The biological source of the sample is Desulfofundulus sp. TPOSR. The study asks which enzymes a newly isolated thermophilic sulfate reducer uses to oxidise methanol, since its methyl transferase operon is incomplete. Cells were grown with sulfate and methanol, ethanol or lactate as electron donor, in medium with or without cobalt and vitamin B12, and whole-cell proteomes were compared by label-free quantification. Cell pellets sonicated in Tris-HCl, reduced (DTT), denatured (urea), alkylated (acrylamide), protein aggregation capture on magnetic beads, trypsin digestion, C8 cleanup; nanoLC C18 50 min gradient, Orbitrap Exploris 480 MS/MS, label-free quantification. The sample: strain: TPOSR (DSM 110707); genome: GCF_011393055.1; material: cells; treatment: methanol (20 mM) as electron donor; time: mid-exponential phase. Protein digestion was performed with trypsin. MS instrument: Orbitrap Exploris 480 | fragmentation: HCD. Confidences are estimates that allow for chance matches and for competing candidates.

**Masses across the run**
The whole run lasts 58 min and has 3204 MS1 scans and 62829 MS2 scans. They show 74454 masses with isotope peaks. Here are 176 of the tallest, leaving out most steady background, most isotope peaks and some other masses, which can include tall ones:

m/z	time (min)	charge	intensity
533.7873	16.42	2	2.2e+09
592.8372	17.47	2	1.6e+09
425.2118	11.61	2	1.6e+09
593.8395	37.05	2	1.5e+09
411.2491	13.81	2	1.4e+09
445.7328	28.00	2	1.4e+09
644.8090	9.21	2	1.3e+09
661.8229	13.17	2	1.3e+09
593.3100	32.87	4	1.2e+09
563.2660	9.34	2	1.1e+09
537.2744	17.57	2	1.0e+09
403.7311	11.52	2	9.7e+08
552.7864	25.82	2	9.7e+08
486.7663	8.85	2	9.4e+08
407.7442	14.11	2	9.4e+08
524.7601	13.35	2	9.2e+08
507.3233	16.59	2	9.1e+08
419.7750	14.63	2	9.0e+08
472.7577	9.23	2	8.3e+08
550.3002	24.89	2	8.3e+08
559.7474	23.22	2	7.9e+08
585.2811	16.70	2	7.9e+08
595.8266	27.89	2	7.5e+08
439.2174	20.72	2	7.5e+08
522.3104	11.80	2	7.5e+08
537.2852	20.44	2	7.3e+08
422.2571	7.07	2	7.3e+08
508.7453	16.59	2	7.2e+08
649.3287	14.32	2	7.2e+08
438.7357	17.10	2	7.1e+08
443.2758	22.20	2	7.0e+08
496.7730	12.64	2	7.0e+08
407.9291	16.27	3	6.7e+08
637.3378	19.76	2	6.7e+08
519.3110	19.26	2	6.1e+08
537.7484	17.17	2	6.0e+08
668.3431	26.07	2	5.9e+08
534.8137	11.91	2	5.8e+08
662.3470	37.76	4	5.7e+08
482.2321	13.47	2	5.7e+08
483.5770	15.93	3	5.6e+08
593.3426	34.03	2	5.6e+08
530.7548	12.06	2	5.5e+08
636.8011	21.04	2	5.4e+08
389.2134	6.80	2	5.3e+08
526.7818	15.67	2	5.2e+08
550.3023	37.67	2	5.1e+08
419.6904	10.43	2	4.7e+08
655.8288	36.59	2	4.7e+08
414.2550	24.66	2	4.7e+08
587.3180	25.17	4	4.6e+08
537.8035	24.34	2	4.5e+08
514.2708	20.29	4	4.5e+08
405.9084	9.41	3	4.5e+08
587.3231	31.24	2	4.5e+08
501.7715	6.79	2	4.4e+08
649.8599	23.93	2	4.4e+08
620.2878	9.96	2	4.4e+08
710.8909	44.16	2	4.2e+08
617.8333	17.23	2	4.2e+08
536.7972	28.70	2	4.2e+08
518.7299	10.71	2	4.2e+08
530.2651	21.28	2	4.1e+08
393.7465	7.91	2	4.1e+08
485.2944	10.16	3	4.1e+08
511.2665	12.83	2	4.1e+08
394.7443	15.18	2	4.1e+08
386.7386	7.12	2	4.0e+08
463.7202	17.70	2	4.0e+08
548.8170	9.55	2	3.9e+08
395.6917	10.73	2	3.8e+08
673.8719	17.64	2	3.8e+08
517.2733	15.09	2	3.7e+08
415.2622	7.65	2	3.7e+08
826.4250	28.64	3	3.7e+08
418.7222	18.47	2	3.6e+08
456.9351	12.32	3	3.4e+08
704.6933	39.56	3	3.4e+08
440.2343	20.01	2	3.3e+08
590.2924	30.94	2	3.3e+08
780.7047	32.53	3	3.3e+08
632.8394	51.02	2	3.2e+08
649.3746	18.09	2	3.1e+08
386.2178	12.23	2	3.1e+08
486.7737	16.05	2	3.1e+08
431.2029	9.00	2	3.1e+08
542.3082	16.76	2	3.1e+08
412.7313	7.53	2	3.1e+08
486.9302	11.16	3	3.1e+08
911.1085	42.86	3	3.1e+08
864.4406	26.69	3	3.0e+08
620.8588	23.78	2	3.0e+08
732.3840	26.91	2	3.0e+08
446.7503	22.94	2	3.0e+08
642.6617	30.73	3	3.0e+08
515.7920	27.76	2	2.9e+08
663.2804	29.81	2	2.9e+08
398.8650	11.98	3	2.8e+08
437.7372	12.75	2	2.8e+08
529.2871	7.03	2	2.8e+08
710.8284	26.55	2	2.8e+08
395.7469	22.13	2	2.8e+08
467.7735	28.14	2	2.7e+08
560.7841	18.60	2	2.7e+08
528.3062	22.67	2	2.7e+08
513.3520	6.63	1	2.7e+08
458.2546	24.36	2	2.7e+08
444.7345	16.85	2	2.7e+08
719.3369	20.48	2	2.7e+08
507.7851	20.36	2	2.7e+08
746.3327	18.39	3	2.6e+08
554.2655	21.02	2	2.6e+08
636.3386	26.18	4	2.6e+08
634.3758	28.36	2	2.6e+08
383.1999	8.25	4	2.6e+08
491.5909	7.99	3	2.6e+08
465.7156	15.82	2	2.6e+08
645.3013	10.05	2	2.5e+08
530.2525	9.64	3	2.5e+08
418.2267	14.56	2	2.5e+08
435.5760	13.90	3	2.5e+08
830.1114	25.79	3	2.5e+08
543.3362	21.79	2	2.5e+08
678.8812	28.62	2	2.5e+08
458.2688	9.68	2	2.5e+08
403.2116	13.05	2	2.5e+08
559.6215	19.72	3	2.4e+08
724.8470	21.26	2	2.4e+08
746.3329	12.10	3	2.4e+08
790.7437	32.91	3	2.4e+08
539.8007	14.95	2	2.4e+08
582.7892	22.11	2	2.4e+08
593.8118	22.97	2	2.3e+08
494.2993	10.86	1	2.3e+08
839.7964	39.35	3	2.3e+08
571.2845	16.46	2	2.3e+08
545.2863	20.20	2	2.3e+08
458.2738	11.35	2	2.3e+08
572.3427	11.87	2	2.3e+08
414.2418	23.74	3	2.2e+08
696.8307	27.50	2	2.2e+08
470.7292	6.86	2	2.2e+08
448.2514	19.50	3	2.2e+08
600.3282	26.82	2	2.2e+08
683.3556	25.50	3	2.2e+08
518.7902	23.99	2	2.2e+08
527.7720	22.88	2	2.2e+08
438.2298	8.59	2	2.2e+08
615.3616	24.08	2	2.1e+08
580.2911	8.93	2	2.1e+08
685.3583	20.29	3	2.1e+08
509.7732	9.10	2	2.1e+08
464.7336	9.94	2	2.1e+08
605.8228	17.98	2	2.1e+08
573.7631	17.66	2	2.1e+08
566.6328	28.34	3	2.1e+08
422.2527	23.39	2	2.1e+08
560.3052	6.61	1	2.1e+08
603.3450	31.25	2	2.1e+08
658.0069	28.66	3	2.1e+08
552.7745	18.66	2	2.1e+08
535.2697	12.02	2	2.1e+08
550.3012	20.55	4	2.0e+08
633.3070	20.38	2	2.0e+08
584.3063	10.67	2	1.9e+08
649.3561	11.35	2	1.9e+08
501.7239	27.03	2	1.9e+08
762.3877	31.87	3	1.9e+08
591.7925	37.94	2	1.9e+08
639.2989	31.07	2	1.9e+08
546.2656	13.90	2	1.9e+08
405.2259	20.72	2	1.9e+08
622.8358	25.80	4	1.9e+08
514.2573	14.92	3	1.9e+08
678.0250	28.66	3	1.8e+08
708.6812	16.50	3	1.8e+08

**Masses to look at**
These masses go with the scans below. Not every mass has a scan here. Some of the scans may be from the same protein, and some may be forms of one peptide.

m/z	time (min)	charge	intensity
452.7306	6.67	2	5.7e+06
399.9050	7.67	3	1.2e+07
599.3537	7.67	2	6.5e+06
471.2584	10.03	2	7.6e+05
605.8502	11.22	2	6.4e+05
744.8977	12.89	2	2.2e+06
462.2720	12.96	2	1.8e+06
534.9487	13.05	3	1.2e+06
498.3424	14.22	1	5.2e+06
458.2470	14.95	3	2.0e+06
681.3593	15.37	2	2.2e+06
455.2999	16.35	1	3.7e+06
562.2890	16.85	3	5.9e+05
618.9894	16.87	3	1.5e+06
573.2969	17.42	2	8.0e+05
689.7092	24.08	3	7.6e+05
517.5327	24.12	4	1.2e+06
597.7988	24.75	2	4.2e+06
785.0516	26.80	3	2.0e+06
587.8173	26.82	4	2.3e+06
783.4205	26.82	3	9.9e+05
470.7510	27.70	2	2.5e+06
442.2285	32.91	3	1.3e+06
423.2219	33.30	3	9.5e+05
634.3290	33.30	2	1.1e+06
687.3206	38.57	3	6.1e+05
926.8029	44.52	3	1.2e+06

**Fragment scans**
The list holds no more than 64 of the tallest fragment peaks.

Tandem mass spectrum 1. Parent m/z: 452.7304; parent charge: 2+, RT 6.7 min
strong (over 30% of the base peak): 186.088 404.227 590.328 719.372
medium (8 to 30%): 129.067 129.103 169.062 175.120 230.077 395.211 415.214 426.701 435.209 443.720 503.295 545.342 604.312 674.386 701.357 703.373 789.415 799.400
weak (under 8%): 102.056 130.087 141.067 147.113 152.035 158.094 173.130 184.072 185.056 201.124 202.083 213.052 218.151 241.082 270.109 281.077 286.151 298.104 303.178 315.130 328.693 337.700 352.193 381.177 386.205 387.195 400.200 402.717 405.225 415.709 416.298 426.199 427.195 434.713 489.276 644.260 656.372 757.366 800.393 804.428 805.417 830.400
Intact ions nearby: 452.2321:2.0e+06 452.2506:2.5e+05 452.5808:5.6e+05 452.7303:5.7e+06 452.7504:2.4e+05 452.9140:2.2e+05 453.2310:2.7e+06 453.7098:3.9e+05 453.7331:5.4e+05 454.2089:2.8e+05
Explained peaks:
719.37,y6+
590.33,y5+
186.09,b2+
404.23,y3+
169.06,b2-NH3+
503.30,y4+
443.72,parent-H2O++
701.36,y6-H2O+
175.12,y1+
415.21,y7-H2O++
303.18,y2+
173.13,int(VT-CO)
298.10,b3-NH3+
102.06,E immonium
201.12,int(VT)
158.09,a2+
315.13,b3+
415.71,y7-NH3++
286.15,y2-NH3+
830.40,y7-NH3+
Proposed sequence: GQESVTQR
Probability: 99%
Other candidates: nothing close
Protein: Stage 0 sporulation protein A homolog (SAMN02745219_02223, A0A1M6I6U1, Desulfofundulus thermosubterraneus)

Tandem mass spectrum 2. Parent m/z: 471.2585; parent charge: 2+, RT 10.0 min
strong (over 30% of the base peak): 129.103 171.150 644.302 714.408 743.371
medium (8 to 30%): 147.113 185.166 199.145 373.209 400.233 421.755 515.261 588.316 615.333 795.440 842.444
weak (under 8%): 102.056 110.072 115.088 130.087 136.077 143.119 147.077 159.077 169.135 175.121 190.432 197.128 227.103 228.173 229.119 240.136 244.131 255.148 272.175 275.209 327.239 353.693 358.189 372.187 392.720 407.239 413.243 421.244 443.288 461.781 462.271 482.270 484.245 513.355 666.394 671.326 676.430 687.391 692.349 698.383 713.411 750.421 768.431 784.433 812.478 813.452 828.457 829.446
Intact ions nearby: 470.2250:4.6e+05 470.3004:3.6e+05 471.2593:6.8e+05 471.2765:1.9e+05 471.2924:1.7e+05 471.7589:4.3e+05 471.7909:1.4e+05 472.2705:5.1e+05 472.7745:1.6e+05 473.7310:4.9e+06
Explained peaks:
743.37,y6+
171.15,a2+
644.30,y5+
199.15,b2+
515.26,y4+
842.44,y7+
400.23,y3+
175.12,y1+
272.18,y2+
102.06,E immonium
372.19,y6++
255.15,y2-NH3+
229.12,int(VE)
Proposed sequence: VVVEDQPR
Probability: 99%
Other candidates: nothing close
Protein: HD domain-containing protein (SAMN02745219_00181, A0A1M6AKL9, Desulfofundulus thermosubterraneus)

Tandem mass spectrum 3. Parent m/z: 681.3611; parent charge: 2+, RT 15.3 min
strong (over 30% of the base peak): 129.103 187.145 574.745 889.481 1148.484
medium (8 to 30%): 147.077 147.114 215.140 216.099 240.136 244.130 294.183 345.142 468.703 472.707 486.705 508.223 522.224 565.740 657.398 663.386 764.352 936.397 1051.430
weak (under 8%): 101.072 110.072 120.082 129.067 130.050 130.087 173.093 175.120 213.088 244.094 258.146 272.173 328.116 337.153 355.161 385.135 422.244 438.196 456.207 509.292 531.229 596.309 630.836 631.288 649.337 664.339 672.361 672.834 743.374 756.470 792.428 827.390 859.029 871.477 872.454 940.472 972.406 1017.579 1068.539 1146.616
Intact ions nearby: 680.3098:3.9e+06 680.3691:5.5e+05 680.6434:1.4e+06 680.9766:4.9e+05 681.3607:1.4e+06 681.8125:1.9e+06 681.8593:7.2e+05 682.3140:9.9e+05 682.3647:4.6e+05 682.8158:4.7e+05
Explained peaks:
889.48,y8+
129.10,y1-H2O+
216.10,b2+
345.14,b3+
294.18,y2+
663.39,y6+
147.11,y1+
1017.58,y9+
596.31,int(PEGALQ)
509.29,y9++
101.07,Q immonium
422.24,y3+
120.08,F immonium
1146.62,y10+
1068.54,b10+
940.47,b9+
827.39,b8+
328.12,b3-NH3+
130.09,y1-NH3+
871.48,y8-H2O+
355.16,int(PEGA)
630.84,y11++
456.21,b4-NH3+
872.45,y8-NH3+
672.36,parent-H2O++
792.43,y7+
Proposed sequence: TNEKPEGALQFK
Probability: 99%
Other candidates: nothing close
Protein: Uncharacterized conserved protein, DUF169 family (SAMN02745219_02339, A0A1M6IIP1, Desulfofundulus thermosubterraneus)

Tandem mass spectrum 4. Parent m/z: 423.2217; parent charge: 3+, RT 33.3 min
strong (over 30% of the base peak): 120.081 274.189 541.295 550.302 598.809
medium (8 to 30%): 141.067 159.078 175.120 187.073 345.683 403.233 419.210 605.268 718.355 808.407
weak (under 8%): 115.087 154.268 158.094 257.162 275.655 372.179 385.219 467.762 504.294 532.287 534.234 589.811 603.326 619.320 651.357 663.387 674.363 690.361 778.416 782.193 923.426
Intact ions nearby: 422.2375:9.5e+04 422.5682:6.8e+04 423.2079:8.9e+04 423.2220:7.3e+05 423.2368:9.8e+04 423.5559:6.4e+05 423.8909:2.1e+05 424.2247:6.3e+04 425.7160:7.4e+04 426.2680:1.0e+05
Explained peaks:
541.30,y8++
120.08,F immonium
598.81,y9++
274.19,y2+
550.30,y4+
403.23,y3+
605.27,b5+
175.12,y1+
718.36,b6+
159.08,a2+
419.21,int(DFR)
187.07,b2+
690.36,a6+
534.23,int(DFRD)
532.29,y4-H2O+
778.42,y6+
158.09,y1-NH3+
385.22,y3-H2O+
663.39,y5+
257.16,y2-NH3+
467.76,y7++
275.66,y4++
589.81,y9-H2O++
Proposed sequence: ADFRDIFEVR
Probability: 99%
Other candidates: nothing close
Protein: Glycogen debranching enzyme (Alpha-1,6-glucosidase) (SAMN02745219_02885, A0A1M6KH31, Desulfofundulus thermosubterraneus)

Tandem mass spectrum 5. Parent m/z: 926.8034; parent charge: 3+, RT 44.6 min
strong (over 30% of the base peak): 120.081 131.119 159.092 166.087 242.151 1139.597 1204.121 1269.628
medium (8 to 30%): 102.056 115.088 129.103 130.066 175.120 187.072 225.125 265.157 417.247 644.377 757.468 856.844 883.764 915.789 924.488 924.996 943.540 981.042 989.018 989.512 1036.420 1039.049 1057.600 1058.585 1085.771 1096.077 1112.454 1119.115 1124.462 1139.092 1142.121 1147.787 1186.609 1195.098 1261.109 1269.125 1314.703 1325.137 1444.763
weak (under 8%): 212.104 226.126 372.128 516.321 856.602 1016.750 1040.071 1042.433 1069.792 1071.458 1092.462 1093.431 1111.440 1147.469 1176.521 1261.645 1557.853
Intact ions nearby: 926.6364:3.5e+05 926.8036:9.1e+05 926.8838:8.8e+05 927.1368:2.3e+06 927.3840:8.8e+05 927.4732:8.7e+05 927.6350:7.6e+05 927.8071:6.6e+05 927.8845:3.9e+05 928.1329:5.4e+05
Explained peaks:
120.08,F immonium
242.15,b2+
159.09,W immonium
1269.13,y21++
925.00,y15++ isotope
102.06,E immonium
225.13,b2-NH3+
644.38,y5+
924.49,y15++
1314.70,y10+
417.25,y3+
1139.09,y19++
175.12,y1+
757.47,y6+
1195.10,y20-NH3++
989.02,y16++
1186.61,y9+
943.54,y7+
516.32,y4+
Proposed sequence: LQMESNVEGSFLEKENWLQVLER
Probability: 99%
Other candidates: nothing close
Protein: Uncharacterized conserved protein, DUF169 family (SAMN02745219_02339, A0A1M6IIP1, Desulfofundulus thermosubterraneus)

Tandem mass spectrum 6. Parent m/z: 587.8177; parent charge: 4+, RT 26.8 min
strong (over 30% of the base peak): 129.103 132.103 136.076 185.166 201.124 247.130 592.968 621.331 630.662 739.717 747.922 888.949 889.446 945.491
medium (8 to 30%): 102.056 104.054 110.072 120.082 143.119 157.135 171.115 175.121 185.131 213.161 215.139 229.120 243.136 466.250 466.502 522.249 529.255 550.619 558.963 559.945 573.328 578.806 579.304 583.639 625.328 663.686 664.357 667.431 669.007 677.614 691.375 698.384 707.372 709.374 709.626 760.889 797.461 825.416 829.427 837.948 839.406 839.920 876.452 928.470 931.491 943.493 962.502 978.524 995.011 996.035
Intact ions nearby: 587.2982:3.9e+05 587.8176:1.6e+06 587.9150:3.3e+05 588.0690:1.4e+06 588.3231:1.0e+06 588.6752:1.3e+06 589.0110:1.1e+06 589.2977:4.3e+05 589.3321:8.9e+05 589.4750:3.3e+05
Explained peaks:
592.97,b15+++
630.66,b16+++
132.10,y1+
945.49,b16++
247.13,y2+
185.17,a2+
889.45,b15++ isotope
739.72,b19+++
136.08,Y immonium
888.95,b15++
229.12,y2-H2O+
213.16,b2+
663.69,b17+++
102.06,E immonium
110.07,H immonium
529.26,b9++
962.50,y16-H2O++
Proposed sequence: VLGHKDYDEVVHRNNLVLDI
Probability: 90%
Other candidates: nothing close
Protein: Glutamate 5-kinase (proB, A0A1M6FHX1, Desulfofundulus thermosubterraneus)

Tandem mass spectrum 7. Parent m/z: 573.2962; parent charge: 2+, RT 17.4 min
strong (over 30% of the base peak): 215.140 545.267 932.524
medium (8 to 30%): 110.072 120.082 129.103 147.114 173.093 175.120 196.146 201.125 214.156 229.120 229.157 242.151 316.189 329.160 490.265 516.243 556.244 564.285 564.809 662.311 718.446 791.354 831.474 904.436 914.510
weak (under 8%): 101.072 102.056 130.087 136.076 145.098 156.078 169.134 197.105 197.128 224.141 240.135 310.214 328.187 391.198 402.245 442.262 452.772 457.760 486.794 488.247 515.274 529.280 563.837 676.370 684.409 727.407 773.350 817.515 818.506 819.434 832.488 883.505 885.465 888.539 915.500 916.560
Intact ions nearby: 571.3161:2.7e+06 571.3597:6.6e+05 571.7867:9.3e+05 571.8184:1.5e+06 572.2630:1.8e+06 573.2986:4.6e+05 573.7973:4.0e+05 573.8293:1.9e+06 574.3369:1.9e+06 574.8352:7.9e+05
Explained peaks:
791.35,y7+
904.44,y8+
564.29,parent-H2O++
662.31,y6+
214.16,a2+
175.12,y1+
490.27,y4+
242.15,b2+
224.14,b2-H2O+
391.20,y3+
773.35,y7-H2O+
102.06,E immonium
101.07,a1+
Proposed sequence: QLIEGDVTDR
Probability: 99%
Other candidates: nothing close
Protein: Predicted transcriptional regulator with C-terminal CBS domains (SAMN02745219_02273, A0A1M6ICU8, Desulfofundulus thermosubterraneus)

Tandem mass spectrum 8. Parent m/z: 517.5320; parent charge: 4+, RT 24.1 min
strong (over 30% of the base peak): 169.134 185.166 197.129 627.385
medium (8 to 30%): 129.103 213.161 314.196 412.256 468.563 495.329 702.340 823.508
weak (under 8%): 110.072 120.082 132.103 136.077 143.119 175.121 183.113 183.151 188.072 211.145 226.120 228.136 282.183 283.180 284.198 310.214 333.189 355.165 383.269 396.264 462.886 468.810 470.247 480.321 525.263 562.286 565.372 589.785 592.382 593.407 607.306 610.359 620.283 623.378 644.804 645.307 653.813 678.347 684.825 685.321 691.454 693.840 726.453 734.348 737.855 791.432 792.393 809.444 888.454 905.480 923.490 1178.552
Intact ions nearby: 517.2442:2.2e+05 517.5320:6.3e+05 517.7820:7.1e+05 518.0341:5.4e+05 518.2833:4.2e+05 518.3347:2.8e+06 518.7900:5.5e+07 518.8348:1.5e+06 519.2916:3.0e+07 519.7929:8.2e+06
Explained peaks:
185.17,a2+
702.34,y12++
468.56,y12+++
213.16,b2+
645.31,y11-NH3++
470.25,y4+
284.20,b3+
737.86,y13++
282.18,int(PLA)
589.79,y10++
607.31,y5+
653.81,y11++
562.29,y15+++
333.19,y3+
110.07,H immonium
791.43,y7+
525.26,y9++
383.27,b4+
1178.55,y10+
310.21,int(VPL)
593.41,b6+
355.17,int(PQE)
175.12,y1+
644.80,y11-H2O++
480.32,b5+
Proposed sequence: VLAVPLAPQEEEALHHSAR
Probability: 99%
Other candidates: nothing close
Protein: L-lactate dehydrogenase (ldh, A0A1M6E636, Desulfofundulus thermosubterraneus)

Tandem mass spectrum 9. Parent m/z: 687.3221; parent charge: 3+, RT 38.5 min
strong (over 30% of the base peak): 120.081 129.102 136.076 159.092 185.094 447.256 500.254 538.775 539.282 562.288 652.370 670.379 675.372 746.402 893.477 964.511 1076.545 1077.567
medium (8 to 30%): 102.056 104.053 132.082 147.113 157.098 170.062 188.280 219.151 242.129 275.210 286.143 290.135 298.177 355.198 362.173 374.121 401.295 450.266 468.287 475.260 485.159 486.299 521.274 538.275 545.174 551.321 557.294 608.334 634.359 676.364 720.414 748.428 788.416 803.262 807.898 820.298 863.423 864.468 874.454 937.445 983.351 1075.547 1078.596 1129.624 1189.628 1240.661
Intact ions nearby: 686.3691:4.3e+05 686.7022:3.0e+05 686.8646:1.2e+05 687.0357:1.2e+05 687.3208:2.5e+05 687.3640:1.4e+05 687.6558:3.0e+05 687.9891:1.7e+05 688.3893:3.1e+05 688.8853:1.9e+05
Explained peaks:
120.08,F immonium
964.51,y9+
159.09,W immonium
893.48,y8+
129.10,y1-H2O+
746.40,y7+
136.08,Y immonium
675.37,y6+
447.26,y4+
562.29,y5+
374.12,int(EDE)
983.35,b7+
275.21,y2+
290.14,a2+
820.30,b6+
1240.66,y11+
286.14,int(LDG)
102.06,E immonium
937.45,y16++
676.36,y12-H2O++
147.11,y1+
104.05,M immonium
Proposed sequence: WMEDEEYLAFALDGDKK
Probability: 99%
Other candidates: nothing close
Protein: Glycogen debranching enzyme (Alpha-1,6-glucosidase) (SAMN02745219_02885, A0A1M6KH31, Desulfofundulus thermosubterraneus)

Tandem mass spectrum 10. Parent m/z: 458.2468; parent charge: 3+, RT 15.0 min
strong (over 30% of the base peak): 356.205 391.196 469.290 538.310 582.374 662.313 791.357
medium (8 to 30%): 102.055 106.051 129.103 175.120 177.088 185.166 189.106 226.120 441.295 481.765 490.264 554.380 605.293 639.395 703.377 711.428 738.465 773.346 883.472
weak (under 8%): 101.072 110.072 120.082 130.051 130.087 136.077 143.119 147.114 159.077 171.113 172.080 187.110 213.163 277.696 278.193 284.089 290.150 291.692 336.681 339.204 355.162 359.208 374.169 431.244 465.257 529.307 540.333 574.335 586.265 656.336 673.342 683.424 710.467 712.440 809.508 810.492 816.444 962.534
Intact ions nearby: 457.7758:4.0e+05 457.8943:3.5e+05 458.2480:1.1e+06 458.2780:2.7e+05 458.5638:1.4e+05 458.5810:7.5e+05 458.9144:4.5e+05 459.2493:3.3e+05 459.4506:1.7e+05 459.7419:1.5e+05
Against scan 7, the neutral mass is about 227.14 Da heavier. The peaks in common include scan 7's y1+, y3+, y4+, y6+ and y7+. Moved by the same mass: that scan's b2+ to 469.29 (b4+ here).
Explained peaks:
469.29,b4+
791.36,y7+
662.31,y6+
391.20,y3+
356.21,b3+
582.37,b5+
490.26,y4+
441.30,a4+
175.12,y1+
102.06,E immonium
773.35,y7-H2O+
554.38,a5+
883.47,b8+
605.29,y5+
101.07,Q immonium
290.15,y2+
374.17,y3-NH3+
291.69,b5++
Proposed sequence: RAQLIEGDVTDR
Probability: 99%
Other candidates: nothing close
Protein: Predicted transcriptional regulator with C-terminal CBS domains (SAMN02745219_02273, A0A1M6ICU8, Desulfofundulus thermosubterraneus)

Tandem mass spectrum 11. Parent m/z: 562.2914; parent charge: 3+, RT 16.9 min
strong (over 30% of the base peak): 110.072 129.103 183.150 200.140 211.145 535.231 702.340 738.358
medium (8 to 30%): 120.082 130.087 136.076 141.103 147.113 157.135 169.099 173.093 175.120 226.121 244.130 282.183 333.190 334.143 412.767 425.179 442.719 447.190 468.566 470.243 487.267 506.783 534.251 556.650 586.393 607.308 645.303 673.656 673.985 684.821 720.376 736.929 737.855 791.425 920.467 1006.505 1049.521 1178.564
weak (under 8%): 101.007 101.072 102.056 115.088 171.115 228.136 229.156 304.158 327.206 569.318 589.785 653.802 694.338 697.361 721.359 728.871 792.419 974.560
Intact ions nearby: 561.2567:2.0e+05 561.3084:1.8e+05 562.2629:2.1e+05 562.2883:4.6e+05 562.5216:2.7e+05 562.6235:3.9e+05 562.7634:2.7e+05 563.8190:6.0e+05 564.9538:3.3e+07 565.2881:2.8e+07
Relative to scan 8, the neutral mass is about 382.25 Da lighter. Shared peaks include that scan's y5+, y7+, y10+, y10++, y11++, y12++, y12+++ and y13++.
Explained peaks:
702.34,y12++
183.15,a2+
211.15,b2+
110.07,H immonium
738.36,y13++ isotope
737.86,y13++
282.18,b3+
468.57,y12+++
470.24,y4+
607.31,y5+
333.19,y3+
645.30,y11-NH3++
1178.56,y10+
175.12,y1+
226.12,int(PQ)
1049.52,y9+
920.47,y8+
169.10,int(AP)
141.10,int(AP-CO)
791.43,y7+
102.06,E immonium
101.07,Q immonium
589.79,y10++
653.80,y11++
304.16,y5++
Proposed sequence: PLAPQEEEALHHSAR
Probability: 90%
Other candidates: nothing close
Protein: L-lactate dehydrogenase (ldh, A0A1M6E636, Desulfofundulus thermosubterraneus)

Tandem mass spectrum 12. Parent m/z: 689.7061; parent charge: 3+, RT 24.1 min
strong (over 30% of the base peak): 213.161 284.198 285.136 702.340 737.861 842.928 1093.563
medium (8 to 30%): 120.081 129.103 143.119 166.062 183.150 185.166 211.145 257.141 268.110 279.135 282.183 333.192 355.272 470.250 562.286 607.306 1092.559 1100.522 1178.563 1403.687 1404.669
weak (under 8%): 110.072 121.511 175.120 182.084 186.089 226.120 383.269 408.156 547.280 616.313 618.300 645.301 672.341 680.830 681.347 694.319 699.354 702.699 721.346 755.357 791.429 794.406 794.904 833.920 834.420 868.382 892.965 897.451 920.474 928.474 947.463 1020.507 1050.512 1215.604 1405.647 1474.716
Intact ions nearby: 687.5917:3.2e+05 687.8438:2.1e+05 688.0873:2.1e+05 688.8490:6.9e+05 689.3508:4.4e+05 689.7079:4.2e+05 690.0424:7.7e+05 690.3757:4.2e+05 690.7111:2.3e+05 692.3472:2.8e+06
The same neutral mass as scan 8, in a different charge state and at about the same time. Recurring here: scan 8's y1+, y3+, y4+, y5+, y7+, y10+, y12++ and y13++.
Explained peaks:
842.93,y15++
702.34,y12++
284.20,b3+
213.16,b2+
737.86,y13++
1403.69,y12+
185.17,a2+
211.15,int(PL)
282.18,int(PLA)
355.27,a4+
183.15,int(PL-CO)
607.31,y5+
470.25,y4+
1178.56,y10+
333.19,y3+
794.90,y14++ isotope
791.43,y7+
920.47,y8+
226.12,int(PQ)
383.27,b4+
110.07,H immonium
834.42,y15-NH3++
1474.72,y13+
175.12,y1+
794.41,y14++
833.92,y15-H2O++
645.30,y11-NH3++
Proposed sequence: VLAVPLAPQEEEALHHSAR
Probability: 99%
Other candidates: nothing close
Protein: L-lactate dehydrogenase (ldh, A0A1M6E636, Desulfofundulus thermosubterraneus)

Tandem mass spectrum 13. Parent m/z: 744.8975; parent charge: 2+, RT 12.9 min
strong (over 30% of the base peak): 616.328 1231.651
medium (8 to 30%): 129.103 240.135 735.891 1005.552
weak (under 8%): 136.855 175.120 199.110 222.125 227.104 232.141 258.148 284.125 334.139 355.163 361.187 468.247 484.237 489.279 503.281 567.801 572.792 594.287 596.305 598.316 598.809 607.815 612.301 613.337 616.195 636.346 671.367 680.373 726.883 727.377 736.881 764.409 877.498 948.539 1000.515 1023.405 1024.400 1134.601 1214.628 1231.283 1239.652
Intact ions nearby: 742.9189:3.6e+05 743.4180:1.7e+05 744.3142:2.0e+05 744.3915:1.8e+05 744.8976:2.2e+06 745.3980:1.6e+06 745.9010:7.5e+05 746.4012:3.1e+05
Explained peaks:
616.33,y11++
1231.65,y11+
735.89,parent-H2O++
240.14,b2-H2O+
1005.55,y9+
680.37,y12++
877.50,y7+
764.41,y6+
636.35,y5+
1134.60,y10+
232.14,y2+
607.82,y11-NH3++
227.10,int(PE)
503.28,y9++
489.28,y4+
948.54,y8+
567.80,y10++
199.11,int(PE-CO)
355.16,int(PEGA)
284.13,int(PEG)
258.15,b2+
361.19,y3+
596.31,int(PEGALQ)
175.12,y1+
1239.65,b11-H2O+
484.24,b4+
1000.52,b9+
468.25,int(PEGAL)
594.29,b6-H2O+
612.30,b6+
1214.63,y11-NH3+
671.37,y12-H2O++
Proposed sequence: EKPEGALQFKEGR
Probability: 99%
Other candidates: nothing close
Protein: Uncharacterized conserved protein, DUF169 family (SAMN02745219_02339, A0A1M6IIP1, Desulfofundulus thermosubterraneus)

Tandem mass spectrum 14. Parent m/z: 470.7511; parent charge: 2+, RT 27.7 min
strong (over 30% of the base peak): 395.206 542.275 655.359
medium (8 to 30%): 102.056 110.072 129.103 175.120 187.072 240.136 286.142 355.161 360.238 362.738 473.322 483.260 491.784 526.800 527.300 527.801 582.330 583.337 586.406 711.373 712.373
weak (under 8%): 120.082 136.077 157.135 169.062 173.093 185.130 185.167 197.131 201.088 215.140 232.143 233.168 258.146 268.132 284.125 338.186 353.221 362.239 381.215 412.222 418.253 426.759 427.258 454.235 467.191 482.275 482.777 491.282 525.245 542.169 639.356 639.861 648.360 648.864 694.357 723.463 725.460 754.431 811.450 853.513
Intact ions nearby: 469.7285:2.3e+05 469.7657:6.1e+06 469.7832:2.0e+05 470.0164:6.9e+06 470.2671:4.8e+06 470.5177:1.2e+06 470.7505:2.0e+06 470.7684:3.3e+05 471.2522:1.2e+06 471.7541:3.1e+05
Explained peaks:
542.28,y4+
655.36,y5+
395.21,y3+
102.06,a1+
187.07,b2+
175.12,y1+
286.14,b3+
120.08,F immonium
169.06,b2-H2O+
811.45,y7+
754.43,y6+
381.22,b4-H2O+
136.08,Y immonium
525.25,y4-NH3+
268.13,b3-H2O+
258.15,a3+
338.19,y2+
Proposed sequence: EGVLFGYR
Probability: 85%
Other candidates: EGVIFGYR 15%
The sequence fits with Ile and with Leu.
Protein: Glycogen debranching enzyme (Alpha-1,6-glucosidase) (SAMN02745219_02885, A0A1M6KH31, Desulfofundulus thermosubterraneus)

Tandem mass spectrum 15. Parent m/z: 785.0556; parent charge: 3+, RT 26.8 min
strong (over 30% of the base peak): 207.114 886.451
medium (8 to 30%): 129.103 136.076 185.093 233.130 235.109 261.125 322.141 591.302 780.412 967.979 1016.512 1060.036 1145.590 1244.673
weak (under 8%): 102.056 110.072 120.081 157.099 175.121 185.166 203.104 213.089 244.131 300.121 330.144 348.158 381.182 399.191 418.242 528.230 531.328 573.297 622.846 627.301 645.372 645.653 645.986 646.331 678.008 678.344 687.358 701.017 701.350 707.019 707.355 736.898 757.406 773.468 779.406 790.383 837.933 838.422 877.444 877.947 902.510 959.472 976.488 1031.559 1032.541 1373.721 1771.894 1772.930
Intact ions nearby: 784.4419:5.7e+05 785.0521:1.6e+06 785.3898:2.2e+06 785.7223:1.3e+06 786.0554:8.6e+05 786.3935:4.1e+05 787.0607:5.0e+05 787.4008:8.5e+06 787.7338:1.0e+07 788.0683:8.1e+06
Explained peaks:
886.45,y16++
207.11,a2+
233.13,int(PY-CO)
235.11,b2+
1016.51,y18++
136.08,Y immonium
967.98,y17++
1145.59,y10+
261.13,int(PY)
185.09,int(SP)
1060.04,y19++
780.41,y14++
1244.67,y11+
322.14,b3+
707.36,y19+++ isotope
837.93,y15++
877.95,y16-NH3++
120.08,F immonium
645.37,y6+
1373.72,y12+
330.14,int(SPY-H2O)
678.34,y12-H2O++
348.16,int(SPY)
528.23,int(PDSVE)
687.36,y12++
157.10,int(SP-CO)
707.02,y19+++
627.30,int(PDSVEV)
877.44,y16-H2O++
902.51,y8+
1031.56,y9+
773.47,y7+
300.12,int(PDS)
418.24,y4+
678.01,y18+++
736.90,y13++
1771.89,y16+
959.47,y17-NH3++
244.13,int(ATA)
531.33,y5+
175.12,y1+
573.30,y10++
399.19,int(PDSV)
622.85,y11++
213.09,int(PD)
102.06,E immonium
Proposed sequence: SFSPYPDSVEVNEEKNLATAR
Probability: 99%
Other candidates: nothing close
Protein: Glycogen debranching enzyme (Alpha-1,6-glucosidase) (SAMN02745219_02885, A0A1M6KH31, Desulfofundulus thermosubterraneus)

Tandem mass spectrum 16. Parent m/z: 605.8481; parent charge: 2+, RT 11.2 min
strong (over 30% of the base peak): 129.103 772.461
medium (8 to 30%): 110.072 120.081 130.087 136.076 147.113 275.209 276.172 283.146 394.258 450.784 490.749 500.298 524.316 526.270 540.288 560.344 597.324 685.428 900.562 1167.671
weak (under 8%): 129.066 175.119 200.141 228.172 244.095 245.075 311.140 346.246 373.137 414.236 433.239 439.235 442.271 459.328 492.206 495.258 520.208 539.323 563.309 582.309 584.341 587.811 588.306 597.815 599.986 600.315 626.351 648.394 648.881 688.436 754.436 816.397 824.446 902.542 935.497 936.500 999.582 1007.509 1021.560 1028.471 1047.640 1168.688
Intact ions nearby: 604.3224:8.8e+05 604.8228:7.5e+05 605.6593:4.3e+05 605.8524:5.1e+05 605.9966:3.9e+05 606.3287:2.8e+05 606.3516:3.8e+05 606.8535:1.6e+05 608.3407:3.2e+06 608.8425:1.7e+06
Explained peaks:
129.10,y1-H2O+
772.46,y7+
900.56,y8+
283.15,a2+
685.43,y6+
136.08,Y immonium
147.11,y1+
450.78,y8++
524.32,y9++
276.17,int(FK)
526.27,b4+
120.08,F immonium
275.21,y2+
130.09,y1-NH3+
311.14,b2+
459.33,y4+
200.14,int(AK)
439.24,b3+
346.25,y3+
442.27,y8-NH3++
539.32,int(PEIAK)
Proposed sequence: YFKSPEIAKK
Probability: 99%
Other candidates: nothing close
Protein: Uncharacterized conserved protein, DUF169 family (SAMN02745219_02339, A0A1M6IIP1, Desulfofundulus thermosubterraneus)

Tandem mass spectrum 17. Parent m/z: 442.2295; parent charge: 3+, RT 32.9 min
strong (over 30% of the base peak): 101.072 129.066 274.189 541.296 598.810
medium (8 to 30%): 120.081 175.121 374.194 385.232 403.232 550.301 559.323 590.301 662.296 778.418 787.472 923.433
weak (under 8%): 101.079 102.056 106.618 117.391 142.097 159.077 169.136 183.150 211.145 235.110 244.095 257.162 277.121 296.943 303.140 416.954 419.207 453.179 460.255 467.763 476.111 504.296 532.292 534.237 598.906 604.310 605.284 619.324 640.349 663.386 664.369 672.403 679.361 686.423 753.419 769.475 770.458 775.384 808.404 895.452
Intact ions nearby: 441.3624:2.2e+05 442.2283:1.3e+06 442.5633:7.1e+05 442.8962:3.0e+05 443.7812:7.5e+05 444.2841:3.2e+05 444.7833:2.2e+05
Compared with scan 4, the neutral mass is about 57.02 Da heavier. Recurring here: that scan's y2+, y3+, y4+, y5+, y6+, y7++, y8++ and y9++. Shifted by that mass: scan 4's b2+ to 244.10 (b3+ here), b5+ to 662.30 (b6+ here), b6+ to 775.38 (b7+ here).
Explained peaks:
598.81,y9++
541.30,y8++
101.07,a2+
274.19,y2+
129.07,b2+
550.30,y4+
120.08,F immonium
403.23,y3+
175.12,y1+
662.30,b6+
778.42,y6+
590.30,y9-NH3++
534.24,int(DFRD)
663.39,y5+
775.38,b7+
467.76,y7++
532.29,y4-H2O+
419.21,int(DFR)
244.10,b3+
257.16,y2-NH3+
102.06,E immonium
277.12,int(FE)
Proposed sequence: GADFRDIFEVR
Probability: 99%
Other candidates: nothing close
Protein: Glycogen debranching enzyme (Alpha-1,6-glucosidase) (SAMN02745219_02885, A0A1M6KH31, Desulfofundulus thermosubterraneus)

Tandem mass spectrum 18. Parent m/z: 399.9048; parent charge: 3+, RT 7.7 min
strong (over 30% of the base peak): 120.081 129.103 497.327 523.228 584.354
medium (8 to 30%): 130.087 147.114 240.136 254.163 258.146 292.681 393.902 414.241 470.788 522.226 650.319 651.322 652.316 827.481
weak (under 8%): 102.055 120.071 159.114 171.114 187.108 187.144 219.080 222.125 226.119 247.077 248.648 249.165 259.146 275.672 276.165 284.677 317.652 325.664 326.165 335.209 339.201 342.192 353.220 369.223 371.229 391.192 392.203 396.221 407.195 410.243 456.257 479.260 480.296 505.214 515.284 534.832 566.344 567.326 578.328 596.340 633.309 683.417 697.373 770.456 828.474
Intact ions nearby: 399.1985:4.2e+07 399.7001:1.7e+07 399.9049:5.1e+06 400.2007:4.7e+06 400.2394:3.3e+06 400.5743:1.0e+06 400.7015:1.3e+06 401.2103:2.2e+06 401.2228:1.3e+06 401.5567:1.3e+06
Explained peaks:
129.10,y1-H2O+
497.33,y4+
584.35,y5+
240.14,b2-H2O+
147.11,y1+
393.90,parent-H2O+++
258.15,b2+
414.24,y8++
292.68,y5++
827.48,y8+
130.09,y1-NH3+
254.16,int(PR)
470.79,y9++
596.34,b6-H2O+
249.17,y4++
683.42,y6+
480.30,y4-NH3+
353.22,b3-H2O+
770.46,y7+
171.11,int(LG)
410.24,b4-H2O+
102.06,a1+
159.11,int(SV-CO)
566.34,y5-H2O+
371.23,b3+
187.11,int(SV)
342.19,b7-H2O++
534.83,y10++
515.28,b5+
567.33,y5-NH3+
Proposed sequence: EKLGSVSPRPK
Probability: 99%
Other candidates: nothing close
Protein: Stage 0 sporulation protein A homolog (SAMN02745219_02223, A0A1M6I6U1, Desulfofundulus thermosubterraneus)

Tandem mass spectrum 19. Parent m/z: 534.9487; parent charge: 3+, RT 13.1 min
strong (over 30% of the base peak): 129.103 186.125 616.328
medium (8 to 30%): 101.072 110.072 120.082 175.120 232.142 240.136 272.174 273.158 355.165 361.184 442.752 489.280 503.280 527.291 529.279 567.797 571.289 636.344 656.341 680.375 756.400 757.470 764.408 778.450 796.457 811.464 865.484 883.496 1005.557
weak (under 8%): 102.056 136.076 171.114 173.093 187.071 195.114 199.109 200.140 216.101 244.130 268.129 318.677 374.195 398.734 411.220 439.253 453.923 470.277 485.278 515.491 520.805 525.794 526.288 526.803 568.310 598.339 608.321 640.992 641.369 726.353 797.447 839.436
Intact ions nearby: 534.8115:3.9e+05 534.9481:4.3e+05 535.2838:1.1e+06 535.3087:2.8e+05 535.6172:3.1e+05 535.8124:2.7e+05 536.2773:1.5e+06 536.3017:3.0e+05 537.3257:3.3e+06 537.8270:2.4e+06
Against scan 13, the neutral mass is about 114.04 Da heavier. Shared peaks include scan 13's y4+, y5+, y6+, y9+, y9++, y10++, y11++ and y12++. Moved by the same mass: that scan's b6+ to 726.35 (b7+ here).
Explained peaks:
616.33,y11++
636.34,y5+
680.38,y12++
120.08,F immonium
764.41,y6+
529.28,parent-NH3+++
232.14,y2+
503.28,y9++
489.28,y4+
361.18,y3+
567.80,y10++
175.12,y1+
101.07,Q immonium
355.17,b3-NH3+
1005.56,y9+
216.10,a2+
411.22,b8-H2O++
726.35,b7+
453.92,y12+++
374.20,y6-NH3++
439.25,y7++
102.06,E immonium
318.68,y5++
839.44,b8+
Proposed sequence: NEKPEGALQFKEGR
Probability: 99%
Other candidates: nothing close
Protein: Uncharacterized conserved protein, DUF169 family (SAMN02745219_02339, A0A1M6IIP1, Desulfofundulus thermosubterraneus)

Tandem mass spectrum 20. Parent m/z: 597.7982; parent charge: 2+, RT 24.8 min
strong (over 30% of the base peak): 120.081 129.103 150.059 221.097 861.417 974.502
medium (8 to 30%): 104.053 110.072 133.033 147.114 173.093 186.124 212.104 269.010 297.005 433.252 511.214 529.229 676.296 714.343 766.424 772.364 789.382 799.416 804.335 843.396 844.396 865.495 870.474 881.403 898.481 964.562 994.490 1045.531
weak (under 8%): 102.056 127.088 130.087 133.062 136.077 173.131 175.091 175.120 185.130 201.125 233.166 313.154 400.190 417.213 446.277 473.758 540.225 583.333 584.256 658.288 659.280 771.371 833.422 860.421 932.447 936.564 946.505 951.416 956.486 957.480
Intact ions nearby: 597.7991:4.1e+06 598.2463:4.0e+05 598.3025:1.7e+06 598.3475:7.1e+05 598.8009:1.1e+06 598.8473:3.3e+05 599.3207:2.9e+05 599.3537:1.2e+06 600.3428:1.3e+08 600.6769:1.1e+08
Explained peaks:
150.06,y1+
221.10,y2+
861.42,b8+
120.08,F immonium
974.50,b9+
676.30,int(PTNSEF)
186.12,b2+
529.23,int(PTNSE)
104.05,M immonium
1045.53,b10+
844.40,b8-NH3+
714.34,b7+
843.40,b8-H2O+
313.15,int(PTN)
946.51,a9+
102.06,E immonium
833.42,a8+
185.13,int(IA)
957.48,b9-NH3+
956.49,b9-H2O+
Proposed sequence: GKPTNSEFIAM
Probability: 99%
Other candidates: nothing close
Protein: Stage 0 sporulation protein A homolog (SAMN02745219_02223, A0A1M6I6U1, Desulfofundulus thermosubterraneus)

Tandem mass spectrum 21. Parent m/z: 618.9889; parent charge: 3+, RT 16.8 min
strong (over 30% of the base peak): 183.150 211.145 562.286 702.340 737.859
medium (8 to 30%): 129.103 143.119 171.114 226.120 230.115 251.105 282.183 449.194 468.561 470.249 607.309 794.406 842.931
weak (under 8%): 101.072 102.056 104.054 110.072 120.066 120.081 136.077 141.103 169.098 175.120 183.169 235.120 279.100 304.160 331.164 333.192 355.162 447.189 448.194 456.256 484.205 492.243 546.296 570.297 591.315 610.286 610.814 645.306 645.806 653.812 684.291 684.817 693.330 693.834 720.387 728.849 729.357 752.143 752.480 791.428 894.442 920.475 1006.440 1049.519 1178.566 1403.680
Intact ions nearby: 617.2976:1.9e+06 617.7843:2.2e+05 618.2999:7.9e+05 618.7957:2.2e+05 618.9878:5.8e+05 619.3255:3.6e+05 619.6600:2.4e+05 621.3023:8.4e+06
Compared with scan 11, this peptide measures about 170.09 Da heavier. The two peak together, so the shorter may have broken off the longer in the ion source. Recurring here: that scan's y5++, y7+, y8+, y9+, y10+, y11++, y12++ and y13++.
Explained peaks:
702.34,y12++
737.86,y13++
211.15,int(PL)
183.15,int(PL-CO)
562.29,y15+++
143.12,a2+
282.18,int(PLA)
842.93,y15++
470.25,y4+
607.31,y5+
794.41,y14++
171.11,b2+
226.12,int(PQ)
304.16,y5++
920.48,y8+
1049.52,y9+
1178.57,y10+
110.07,H immonium
333.19,y3+
720.39,y6+
693.83,y12-NH3++
791.43,y7+
169.10,int(AP)
693.33,y12-H2O++
653.81,y11++
1403.68,y12+
355.16,int(PQE)
729.36,y13-NH3++
645.81,y11-NH3++ isotope
684.29,int(PQEEEA)
102.06,E immonium
175.12,y1+
645.31,y11-NH3++
728.85,y13-H2O++
484.21,int(PQEE)
141.10,int(AP-CO)
101.07,Q immonium
Proposed sequence: AVPLAPQEEEALHHSAR
Probability: 99%
Other candidates: nothing close
Protein: L-lactate dehydrogenase (ldh, A0A1M6E636, Desulfofundulus thermosubterraneus)

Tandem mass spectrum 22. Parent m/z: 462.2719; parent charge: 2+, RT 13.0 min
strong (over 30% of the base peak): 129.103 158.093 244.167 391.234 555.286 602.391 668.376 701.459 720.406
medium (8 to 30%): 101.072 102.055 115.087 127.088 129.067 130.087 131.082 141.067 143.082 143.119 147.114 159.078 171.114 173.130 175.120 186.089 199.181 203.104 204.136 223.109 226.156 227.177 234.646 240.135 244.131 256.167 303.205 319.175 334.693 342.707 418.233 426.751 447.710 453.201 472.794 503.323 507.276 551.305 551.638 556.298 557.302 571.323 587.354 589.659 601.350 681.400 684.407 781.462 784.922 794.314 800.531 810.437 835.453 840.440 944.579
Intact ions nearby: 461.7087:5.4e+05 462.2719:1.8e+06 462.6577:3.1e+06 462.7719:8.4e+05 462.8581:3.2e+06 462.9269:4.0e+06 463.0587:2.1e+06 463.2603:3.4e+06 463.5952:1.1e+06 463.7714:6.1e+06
Explained peaks:
129.10,y1-H2O+
391.23,y7++
668.38,y6+
720.41,b7+
781.46,y7+
147.11,y1+
115.09,a2+
143.08,b2+
256.17,b3+
418.23,y4+
334.69,y6++
426.75,y8++
303.21,y3+
130.09,y1-NH3+
204.14,y2+
Proposed sequence: AALLHDVGK
Probability: 99%
Other candidates: nothing close
Protein: HD domain-containing protein (SAMN02745219_00181, A0A1M6AKL9, Desulfofundulus thermosubterraneus)

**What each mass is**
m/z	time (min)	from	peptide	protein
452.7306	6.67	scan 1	GQESVTQR	Stage 0 sporulation protein A homolog (A0A1M6I6U1)
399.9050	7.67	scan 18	EKLGSVSPRPK	Stage 0 sporulation protein A homolog (A0A1M6I6U1)
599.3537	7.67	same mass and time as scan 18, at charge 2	EKLGSVSPRPK	Stage 0 sporulation protein A homolog (A0A1M6I6U1)
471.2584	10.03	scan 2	VVVEDQPR	HD domain-containing protein (A0A1M6AKL9)
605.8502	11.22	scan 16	YFKSPEIAKK	Uncharacterized conserved protein, DUF169 family (A0A1M6IIP1)
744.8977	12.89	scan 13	EKPEGALQFKEGR	Uncharacterized conserved protein, DUF169 family (A0A1M6IIP1)
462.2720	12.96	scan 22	AALLHDVGK	HD domain-containing protein (A0A1M6AKL9)
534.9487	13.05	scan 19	NEKPEGALQFKEGR	Uncharacterized conserved protein, DUF169 family (A0A1M6IIP1)
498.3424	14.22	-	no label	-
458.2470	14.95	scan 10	RAQLIEGDVTDR	Predicted transcriptional regulator with C-terminal CBS domains (A0A1M6ICU8)
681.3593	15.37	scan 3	TNEKPEGALQFK	Uncharacterized conserved protein, DUF169 family (A0A1M6IIP1)
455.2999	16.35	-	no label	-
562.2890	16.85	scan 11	PLAPQEEEALHHSAR	ldh
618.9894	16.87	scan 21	AVPLAPQEEEALHHSAR	ldh
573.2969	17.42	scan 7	QLIEGDVTDR	Predicted transcriptional regulator with C-terminal CBS domains (A0A1M6ICU8)
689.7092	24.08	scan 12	VLAVPLAPQEEEALHHSAR	ldh
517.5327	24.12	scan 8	VLAVPLAPQEEEALHHSAR	ldh
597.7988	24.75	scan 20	GKPTNSEFIAM	Stage 0 sporulation protein A homolog (A0A1M6I6U1)
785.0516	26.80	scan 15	SFSPYPDSVEVNEEKNLATAR	Glycogen debranching enzyme (Alpha-1,6-glucosidase) (A0A1M6KH31)
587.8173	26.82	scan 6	VLGHKDYDEVVHRNNLVLDI	proB
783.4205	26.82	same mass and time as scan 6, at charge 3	VLGHKDYDEVVHRNNLVLDI	proB
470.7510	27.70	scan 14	EGVLFGYR	Glycogen debranching enzyme (Alpha-1,6-glucosidase) (A0A1M6KH31)
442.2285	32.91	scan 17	GADFRDIFEVR	Glycogen debranching enzyme (Alpha-1,6-glucosidase) (A0A1M6KH31)
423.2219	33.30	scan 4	ADFRDIFEVR	Glycogen debranching enzyme (Alpha-1,6-glucosidase) (A0A1M6KH31)
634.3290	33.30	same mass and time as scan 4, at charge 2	ADFRDIFEVR	Glycogen debranching enzyme (Alpha-1,6-glucosidase) (A0A1M6KH31)
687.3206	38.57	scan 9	WMEDEEYLAFALDGDKK	Glycogen debranching enzyme (Alpha-1,6-glucosidase) (A0A1M6KH31)
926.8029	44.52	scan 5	LQMESNVEGSFLEKENWLQVLER	Uncharacterized conserved protein, DUF169 family (A0A1M6IIP1)

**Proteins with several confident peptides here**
- Scans 1, 18 and 20: 3 peptides of Stage 0 sporulation protein A homolog (SAMN02745219_02223, A0A1M6I6U1, Desulfofundulus thermosubterraneus). These scans cover residues 71-81, 89-96 and 232-242 of its 254 residues.
- Scans 2 and 22: 2 peptides of HD domain-containing protein (SAMN02745219_00181, A0A1M6AKL9, Desulfofundulus thermosubterraneus). These scans cover residues 83-90 and 223-231 of its 365 residues.
- Scans 3, 5, 13, 16 and 19: 5 peptides of Uncharacterized conserved protein, DUF169 family (SAMN02745219_02339, A0A1M6IIP1, Desulfofundulus thermosubterraneus). These scans cover residues 21-35, 114-123 and 235-257 of its 264 residues.
- Scans 4, 9, 14, 15 and 17: 5 peptides of Glycogen debranching enzyme (Alpha-1,6-glucosidase) (SAMN02745219_02885, A0A1M6KH31, Desulfofundulus thermosubterraneus). These scans cover residues 135-145, 163-170, 182-202 and 506-522 of its 726 residues.
- Scans 7 and 10: 2 peptides of Predicted transcriptional regulator with C-terminal CBS domains (SAMN02745219_02273, A0A1M6ICU8, Desulfofundulus thermosubterraneus). These scans cover residues 59-70 of its 255 residues.
- Scans 8, 11, 12 and 21: 3 peptides of L-lactate dehydrogenase (ldh, A0A1M6E636, Desulfofundulus thermosubterraneus). These scans cover residues 285-303 of its 315 residues.